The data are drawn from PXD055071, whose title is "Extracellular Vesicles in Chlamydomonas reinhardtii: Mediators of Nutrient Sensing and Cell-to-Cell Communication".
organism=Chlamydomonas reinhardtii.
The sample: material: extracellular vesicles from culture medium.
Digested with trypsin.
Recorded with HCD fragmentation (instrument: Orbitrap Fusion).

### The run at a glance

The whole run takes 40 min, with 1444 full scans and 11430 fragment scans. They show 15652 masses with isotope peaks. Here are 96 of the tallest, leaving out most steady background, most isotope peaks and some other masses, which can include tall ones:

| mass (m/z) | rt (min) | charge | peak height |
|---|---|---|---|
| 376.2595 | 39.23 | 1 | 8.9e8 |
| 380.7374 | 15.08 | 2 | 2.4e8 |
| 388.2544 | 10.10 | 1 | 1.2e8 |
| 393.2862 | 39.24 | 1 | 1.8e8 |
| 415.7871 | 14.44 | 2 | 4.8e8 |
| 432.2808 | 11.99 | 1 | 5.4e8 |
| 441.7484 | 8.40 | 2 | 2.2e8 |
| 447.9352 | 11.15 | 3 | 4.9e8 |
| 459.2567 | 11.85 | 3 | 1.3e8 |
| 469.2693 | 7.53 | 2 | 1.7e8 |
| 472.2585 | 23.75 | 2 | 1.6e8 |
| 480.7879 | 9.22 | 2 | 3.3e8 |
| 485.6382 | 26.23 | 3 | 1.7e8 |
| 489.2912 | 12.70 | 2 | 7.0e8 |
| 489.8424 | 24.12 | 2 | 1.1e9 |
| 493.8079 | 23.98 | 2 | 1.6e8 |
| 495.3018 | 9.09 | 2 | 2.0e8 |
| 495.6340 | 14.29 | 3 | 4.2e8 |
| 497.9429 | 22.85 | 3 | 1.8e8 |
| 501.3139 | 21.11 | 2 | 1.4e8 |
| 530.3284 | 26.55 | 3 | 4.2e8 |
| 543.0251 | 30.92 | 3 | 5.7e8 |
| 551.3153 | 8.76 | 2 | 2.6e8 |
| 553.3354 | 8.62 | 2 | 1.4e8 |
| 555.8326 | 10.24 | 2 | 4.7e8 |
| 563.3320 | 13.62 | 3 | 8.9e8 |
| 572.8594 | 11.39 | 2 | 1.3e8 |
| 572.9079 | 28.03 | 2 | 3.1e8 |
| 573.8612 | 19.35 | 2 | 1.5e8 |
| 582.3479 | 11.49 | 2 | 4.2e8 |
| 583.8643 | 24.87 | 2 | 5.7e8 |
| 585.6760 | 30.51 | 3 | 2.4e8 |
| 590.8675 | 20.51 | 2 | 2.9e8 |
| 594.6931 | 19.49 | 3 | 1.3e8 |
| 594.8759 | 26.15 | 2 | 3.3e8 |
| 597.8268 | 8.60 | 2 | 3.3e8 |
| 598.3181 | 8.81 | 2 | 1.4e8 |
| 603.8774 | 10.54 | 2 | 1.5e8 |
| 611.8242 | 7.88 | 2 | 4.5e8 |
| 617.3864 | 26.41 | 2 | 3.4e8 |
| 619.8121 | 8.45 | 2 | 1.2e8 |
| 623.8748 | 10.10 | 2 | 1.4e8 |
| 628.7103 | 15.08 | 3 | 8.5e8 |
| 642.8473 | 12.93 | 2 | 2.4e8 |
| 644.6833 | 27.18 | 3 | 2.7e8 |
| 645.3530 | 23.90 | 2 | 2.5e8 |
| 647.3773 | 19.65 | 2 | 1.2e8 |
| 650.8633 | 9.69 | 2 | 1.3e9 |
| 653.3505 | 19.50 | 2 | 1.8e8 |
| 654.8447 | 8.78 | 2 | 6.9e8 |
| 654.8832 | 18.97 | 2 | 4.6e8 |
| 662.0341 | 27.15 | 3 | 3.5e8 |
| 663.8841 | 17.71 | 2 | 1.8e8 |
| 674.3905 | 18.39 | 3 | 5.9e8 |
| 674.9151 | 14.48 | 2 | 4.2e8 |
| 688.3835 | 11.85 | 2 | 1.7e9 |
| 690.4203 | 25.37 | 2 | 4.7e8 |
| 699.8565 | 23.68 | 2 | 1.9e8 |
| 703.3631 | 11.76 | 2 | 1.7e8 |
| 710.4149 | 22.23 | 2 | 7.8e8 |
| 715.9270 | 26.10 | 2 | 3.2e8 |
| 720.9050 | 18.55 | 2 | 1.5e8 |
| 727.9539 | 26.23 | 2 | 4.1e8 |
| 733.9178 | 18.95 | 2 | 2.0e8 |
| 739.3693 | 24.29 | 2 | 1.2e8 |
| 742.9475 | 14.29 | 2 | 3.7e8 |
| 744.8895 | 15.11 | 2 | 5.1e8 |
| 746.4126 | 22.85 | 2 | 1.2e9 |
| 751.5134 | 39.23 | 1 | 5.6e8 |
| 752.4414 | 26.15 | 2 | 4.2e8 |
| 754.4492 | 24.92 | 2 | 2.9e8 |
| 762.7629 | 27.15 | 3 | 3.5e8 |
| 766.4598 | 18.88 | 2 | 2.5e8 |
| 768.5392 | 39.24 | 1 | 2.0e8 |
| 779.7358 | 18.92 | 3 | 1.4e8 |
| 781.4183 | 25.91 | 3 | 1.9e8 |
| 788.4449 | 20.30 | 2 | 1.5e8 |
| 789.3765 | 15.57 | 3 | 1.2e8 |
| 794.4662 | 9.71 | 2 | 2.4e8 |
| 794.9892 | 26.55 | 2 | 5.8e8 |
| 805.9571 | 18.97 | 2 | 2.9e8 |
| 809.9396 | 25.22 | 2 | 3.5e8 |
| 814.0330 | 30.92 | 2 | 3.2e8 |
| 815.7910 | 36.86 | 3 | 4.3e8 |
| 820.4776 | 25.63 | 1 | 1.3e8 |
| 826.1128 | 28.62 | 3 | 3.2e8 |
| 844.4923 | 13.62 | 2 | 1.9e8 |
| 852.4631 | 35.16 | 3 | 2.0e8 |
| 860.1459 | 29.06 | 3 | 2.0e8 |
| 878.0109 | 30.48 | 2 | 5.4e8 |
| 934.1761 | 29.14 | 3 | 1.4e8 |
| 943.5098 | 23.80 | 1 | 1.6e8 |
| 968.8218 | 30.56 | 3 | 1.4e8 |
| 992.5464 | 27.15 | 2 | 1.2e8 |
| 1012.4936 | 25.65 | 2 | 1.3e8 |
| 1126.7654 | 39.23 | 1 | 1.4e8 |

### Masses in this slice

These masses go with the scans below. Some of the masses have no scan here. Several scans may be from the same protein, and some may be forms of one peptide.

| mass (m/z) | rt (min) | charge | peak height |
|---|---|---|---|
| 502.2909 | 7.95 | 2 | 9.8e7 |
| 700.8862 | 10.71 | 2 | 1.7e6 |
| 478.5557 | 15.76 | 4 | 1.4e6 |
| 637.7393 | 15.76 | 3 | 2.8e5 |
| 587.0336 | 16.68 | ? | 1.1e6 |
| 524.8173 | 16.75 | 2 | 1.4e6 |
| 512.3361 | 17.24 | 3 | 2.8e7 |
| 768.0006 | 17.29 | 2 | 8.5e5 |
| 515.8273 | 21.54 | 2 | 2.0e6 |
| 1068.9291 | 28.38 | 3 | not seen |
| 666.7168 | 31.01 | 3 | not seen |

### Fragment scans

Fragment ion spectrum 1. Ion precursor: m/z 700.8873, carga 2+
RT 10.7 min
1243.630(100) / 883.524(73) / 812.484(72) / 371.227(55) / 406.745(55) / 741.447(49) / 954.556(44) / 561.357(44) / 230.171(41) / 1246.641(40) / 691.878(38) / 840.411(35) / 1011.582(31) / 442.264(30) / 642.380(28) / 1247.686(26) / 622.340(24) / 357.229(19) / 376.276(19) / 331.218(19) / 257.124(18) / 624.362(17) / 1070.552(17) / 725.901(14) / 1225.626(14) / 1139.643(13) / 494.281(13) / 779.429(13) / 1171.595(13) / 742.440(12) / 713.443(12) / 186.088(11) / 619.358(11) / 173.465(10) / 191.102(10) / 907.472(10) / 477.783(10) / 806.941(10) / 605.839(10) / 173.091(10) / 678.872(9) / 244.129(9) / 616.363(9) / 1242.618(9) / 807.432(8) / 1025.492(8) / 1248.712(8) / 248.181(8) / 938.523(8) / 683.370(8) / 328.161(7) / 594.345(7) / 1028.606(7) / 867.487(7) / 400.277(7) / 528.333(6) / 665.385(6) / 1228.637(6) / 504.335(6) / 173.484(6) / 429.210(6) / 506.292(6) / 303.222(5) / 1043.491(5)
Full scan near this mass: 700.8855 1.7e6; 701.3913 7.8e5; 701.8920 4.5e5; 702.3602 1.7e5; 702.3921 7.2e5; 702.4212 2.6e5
Sequences that fit: not identified

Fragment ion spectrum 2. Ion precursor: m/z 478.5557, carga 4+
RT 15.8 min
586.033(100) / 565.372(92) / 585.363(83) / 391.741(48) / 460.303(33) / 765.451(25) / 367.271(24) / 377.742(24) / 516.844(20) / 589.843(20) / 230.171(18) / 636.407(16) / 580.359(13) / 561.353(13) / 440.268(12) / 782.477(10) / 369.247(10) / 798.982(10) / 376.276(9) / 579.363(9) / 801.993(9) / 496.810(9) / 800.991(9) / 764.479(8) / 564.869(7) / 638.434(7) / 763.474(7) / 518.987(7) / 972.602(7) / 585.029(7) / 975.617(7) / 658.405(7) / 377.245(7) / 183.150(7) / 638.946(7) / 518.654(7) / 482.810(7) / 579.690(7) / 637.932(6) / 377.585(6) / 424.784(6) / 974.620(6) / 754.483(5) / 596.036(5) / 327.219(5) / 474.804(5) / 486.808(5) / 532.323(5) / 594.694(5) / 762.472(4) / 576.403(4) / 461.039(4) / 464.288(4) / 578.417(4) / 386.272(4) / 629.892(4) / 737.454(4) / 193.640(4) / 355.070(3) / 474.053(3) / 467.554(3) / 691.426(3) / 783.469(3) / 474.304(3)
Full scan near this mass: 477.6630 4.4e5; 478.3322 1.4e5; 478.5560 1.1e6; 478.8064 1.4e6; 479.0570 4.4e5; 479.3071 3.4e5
Sequences that fit:
1. (tmt)-RPLGEPLADK(tmt)K(tmt) - near certain
Peak annotations:
- 376.276: y1
- 367.271: y2^2
- 424.784: y3^2
- 460.303: y4^2
- 516.844: y5^2
- 565.372: y6^2
- 629.892: y7^2
- 658.405: y8^2
- 763.474: y10^2
- 386.272: b1
- 193.640: b1^2
- 327.219: b4^2
- 782.477: b5
- 391.741: b5^2
- 440.268: b6^2
- 496.810: b7^2
- 532.323: b8^2
- 589.843: b9^2
- 636.407: b4-17
- 765.451: b5-17
- 754.483: a5
- 474.053: precursor-18^4
- 474.304: precursor-17^4
- 230.171: whole tag

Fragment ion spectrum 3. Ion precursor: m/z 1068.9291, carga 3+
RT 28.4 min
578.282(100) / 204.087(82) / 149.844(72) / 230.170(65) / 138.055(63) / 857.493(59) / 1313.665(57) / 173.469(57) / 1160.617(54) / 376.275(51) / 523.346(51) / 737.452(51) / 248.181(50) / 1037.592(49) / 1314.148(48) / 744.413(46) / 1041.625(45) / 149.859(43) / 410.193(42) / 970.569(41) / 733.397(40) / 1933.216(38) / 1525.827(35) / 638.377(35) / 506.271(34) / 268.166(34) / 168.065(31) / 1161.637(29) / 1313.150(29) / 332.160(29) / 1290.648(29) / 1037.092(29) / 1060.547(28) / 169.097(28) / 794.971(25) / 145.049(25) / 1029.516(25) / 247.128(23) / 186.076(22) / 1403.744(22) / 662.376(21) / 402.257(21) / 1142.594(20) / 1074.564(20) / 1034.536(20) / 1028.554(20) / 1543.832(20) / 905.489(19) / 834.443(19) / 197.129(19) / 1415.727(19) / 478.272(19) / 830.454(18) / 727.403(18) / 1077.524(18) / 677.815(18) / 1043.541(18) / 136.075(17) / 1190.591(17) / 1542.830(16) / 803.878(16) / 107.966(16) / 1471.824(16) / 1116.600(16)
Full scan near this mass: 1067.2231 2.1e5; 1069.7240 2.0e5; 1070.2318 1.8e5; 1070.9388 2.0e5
Sequences that fit: unidentified

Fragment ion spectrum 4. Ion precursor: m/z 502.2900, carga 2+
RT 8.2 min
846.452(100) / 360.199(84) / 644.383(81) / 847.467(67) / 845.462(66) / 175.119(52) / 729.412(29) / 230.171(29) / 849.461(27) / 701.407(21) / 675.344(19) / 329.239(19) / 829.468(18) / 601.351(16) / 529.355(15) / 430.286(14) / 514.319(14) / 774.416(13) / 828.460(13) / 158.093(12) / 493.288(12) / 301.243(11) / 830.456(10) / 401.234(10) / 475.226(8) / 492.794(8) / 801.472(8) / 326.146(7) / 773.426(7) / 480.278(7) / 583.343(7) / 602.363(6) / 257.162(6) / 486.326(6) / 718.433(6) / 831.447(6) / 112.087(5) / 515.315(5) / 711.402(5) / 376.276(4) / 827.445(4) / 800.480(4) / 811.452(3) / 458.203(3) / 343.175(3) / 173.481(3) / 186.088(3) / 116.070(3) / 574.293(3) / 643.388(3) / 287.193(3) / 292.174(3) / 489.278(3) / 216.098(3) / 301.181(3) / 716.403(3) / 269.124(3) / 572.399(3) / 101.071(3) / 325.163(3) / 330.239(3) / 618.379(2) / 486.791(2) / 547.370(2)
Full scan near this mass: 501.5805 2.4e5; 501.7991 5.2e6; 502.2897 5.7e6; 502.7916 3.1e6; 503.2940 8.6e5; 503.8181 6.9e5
Sequences that fit: unassigned

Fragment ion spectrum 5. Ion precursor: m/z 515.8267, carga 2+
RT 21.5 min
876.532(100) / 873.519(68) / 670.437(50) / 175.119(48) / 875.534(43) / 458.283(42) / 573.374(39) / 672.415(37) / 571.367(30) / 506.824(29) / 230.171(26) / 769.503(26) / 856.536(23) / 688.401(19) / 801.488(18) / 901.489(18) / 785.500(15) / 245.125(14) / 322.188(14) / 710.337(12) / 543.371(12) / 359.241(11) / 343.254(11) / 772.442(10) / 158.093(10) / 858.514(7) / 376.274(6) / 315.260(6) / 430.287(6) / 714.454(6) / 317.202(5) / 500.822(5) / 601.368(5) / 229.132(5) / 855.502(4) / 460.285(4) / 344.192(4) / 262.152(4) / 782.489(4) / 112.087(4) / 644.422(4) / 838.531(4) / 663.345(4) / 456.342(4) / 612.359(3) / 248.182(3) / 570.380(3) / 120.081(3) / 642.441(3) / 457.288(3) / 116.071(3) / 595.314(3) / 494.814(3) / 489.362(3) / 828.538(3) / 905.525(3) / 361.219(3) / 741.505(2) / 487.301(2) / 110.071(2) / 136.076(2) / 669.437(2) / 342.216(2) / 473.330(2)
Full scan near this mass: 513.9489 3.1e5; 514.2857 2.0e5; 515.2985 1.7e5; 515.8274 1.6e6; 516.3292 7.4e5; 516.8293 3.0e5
Sequences that fit:
1. (tmt)-LDIVVSR - near certain
Peak annotations:
- 175.119: y1
- 262.152: y2
- 361.219: y3
- 460.285: y4
- 573.374: y5
- 688.401: y6
- 343.254: b1
- 458.283: b2
- 571.367: b3
- 670.437: b4
- 769.503: b5
- 856.536: b6
- 158.093: y1-17
- 245.125: y2-17
- 344.192: y3-17
- 838.531: b6-18
- 315.260: a1
- 430.287: a2
- 543.371: a3
- 642.441: a4
- 741.505: a5
- 828.538: a6
- 506.824: precursor-18^2
- 112.087: immonium R-17
- 230.171: whole tag

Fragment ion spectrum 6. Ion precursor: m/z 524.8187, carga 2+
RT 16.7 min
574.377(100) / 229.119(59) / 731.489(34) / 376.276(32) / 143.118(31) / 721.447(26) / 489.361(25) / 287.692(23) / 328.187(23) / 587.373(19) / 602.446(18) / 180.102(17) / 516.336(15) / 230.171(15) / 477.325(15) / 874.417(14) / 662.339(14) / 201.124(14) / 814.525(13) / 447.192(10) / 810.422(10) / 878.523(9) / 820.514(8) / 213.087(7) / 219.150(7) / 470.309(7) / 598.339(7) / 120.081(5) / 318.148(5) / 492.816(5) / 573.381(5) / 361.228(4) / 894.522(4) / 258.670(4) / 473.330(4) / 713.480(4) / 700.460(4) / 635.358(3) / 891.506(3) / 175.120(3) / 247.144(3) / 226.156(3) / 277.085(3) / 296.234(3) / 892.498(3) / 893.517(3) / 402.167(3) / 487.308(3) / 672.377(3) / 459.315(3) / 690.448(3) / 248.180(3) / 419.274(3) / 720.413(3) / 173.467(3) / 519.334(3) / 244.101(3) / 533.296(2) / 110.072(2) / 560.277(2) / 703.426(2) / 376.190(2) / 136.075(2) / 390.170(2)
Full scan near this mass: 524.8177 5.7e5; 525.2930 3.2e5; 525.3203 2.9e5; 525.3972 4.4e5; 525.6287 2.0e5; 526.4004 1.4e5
Sequences that fit:
1. (ac)-M(ox)SLGLLK(tmt) - likely
Peak annotations:
- 376.276: y1
- 489.361: y2
- 602.446: y3
- 277.085: b2
- 390.170: b3
- 447.192: b4
- 560.277: b5
- 213.087: b2-64
- 492.816: precursor-64^2
- 230.171: whole tag

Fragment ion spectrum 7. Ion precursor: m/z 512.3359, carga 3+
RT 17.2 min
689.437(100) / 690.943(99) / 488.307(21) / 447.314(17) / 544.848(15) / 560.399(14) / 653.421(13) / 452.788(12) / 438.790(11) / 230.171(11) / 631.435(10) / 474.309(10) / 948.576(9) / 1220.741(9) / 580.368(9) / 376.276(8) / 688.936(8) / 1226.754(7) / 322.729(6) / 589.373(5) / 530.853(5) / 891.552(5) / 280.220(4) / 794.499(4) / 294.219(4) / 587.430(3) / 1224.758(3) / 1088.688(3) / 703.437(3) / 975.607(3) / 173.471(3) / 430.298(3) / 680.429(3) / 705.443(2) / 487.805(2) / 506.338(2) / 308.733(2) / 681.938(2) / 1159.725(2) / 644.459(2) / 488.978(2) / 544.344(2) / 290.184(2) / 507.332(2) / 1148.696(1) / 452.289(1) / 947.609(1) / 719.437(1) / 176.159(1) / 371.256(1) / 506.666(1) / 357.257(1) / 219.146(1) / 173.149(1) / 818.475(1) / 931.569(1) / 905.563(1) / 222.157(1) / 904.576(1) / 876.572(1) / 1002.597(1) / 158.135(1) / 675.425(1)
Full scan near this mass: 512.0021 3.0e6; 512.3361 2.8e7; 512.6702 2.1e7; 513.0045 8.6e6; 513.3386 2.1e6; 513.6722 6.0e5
Sequences that fit:
1. (tmt)-K(tmt)GPYALAK(tmt) - near certain
Peak annotations:
- 376.276: y1
- 447.314: y2
- 560.399: y3
- 631.435: y4
- 794.499: y5
- 891.552: y6
- 948.576: y7
- 587.430: b1
- 294.219: b1^2
- 322.729: b2^2
- 371.256: b3^2
- 904.576: b4
- 452.788: b4^2
- 975.607: b5
- 488.307: b5^2
- 1088.688: b6
- 544.848: b6^2
- 1159.725: b7
- 580.368: b7^2
- 876.572: a4
- 947.609: a5
- 506.338: precursor-18^3
- 506.666: precursor-17^3
- 230.171: whole tag

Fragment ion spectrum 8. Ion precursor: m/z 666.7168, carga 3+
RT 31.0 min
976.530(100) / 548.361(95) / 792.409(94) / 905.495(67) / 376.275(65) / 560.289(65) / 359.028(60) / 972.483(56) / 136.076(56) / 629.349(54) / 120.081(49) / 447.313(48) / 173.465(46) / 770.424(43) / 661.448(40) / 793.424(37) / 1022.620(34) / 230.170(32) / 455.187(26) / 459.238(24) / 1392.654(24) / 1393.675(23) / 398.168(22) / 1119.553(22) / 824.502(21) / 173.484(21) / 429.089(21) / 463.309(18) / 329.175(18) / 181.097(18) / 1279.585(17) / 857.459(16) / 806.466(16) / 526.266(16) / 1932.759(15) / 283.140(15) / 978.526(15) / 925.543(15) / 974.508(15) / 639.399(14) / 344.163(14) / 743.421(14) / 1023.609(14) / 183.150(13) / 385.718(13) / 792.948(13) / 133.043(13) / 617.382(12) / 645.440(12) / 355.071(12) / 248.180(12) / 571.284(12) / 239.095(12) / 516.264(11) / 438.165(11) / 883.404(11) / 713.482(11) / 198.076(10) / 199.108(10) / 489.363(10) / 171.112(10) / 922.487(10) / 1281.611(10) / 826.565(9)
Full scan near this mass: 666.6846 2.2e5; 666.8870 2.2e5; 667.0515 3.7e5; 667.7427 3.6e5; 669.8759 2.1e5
Sequences that fit:
1. (tmt)-NDGLYLAPTYLTAK(tmt) - near certain
Peak annotations:
- 376.275: y1
- 447.313: y2
- 548.361: y3
- 661.448: y4
- 824.502: y5
- 925.543: y6
- 1022.620: y7
- 459.238: b2
- 516.264: b3
- 629.349: b4
- 792.409: b5
- 905.495: b6
- 976.530: b7
- 171.112: int(GL)
- 181.097: int(PT-18)
- 199.108: int(PT)
- 136.076: immonium Y
- 230.170: whole tag

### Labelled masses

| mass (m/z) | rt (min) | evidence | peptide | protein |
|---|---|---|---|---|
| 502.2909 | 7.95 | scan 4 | unknown | - |
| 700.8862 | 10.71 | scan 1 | unknown | - |
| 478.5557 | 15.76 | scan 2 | (tmt)-RPLGEPLADK(tmt)K(tmt) | ABC transporter domain-containing protein (A0A2K3CSN6) |
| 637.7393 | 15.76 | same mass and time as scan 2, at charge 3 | (tmt)-RPLGEPLADK(tmt)K(tmt) | ABC transporter domain-containing protein (A0A2K3CSN6) |
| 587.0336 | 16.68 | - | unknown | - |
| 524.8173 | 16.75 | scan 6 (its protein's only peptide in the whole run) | (ac)-M(ox)SLGLLK(tmt) (uncertain) | Uncharacterized protein (A8J2G3), if the peptide is right (rests on one peptide) |
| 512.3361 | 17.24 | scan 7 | (tmt)-K(tmt)GPYALAK(tmt) | Pherophorin domain-containing protein (A8IYF5) |
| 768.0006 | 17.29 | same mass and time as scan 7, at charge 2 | (tmt)-K(tmt)GPYALAK(tmt) | Pherophorin domain-containing protein (A8IYF5) |
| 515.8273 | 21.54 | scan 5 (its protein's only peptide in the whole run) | (tmt)-LDIVVSR | GLB1 (rests on one peptide) |
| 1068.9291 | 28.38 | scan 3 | unknown | - |
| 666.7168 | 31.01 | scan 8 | (tmt)-NDGLYLAPTYLTAK(tmt) | ABC transporter domain-containing protein (A0A2K3CSN6) |

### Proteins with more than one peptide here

- Scans 2 and 8: 2 peptides of ABC transporter domain-containing protein (CHLRE_16g648700v5, A0A2K3CSN6). These scans cover residues 158-168 and 466-479 of its 642 residues.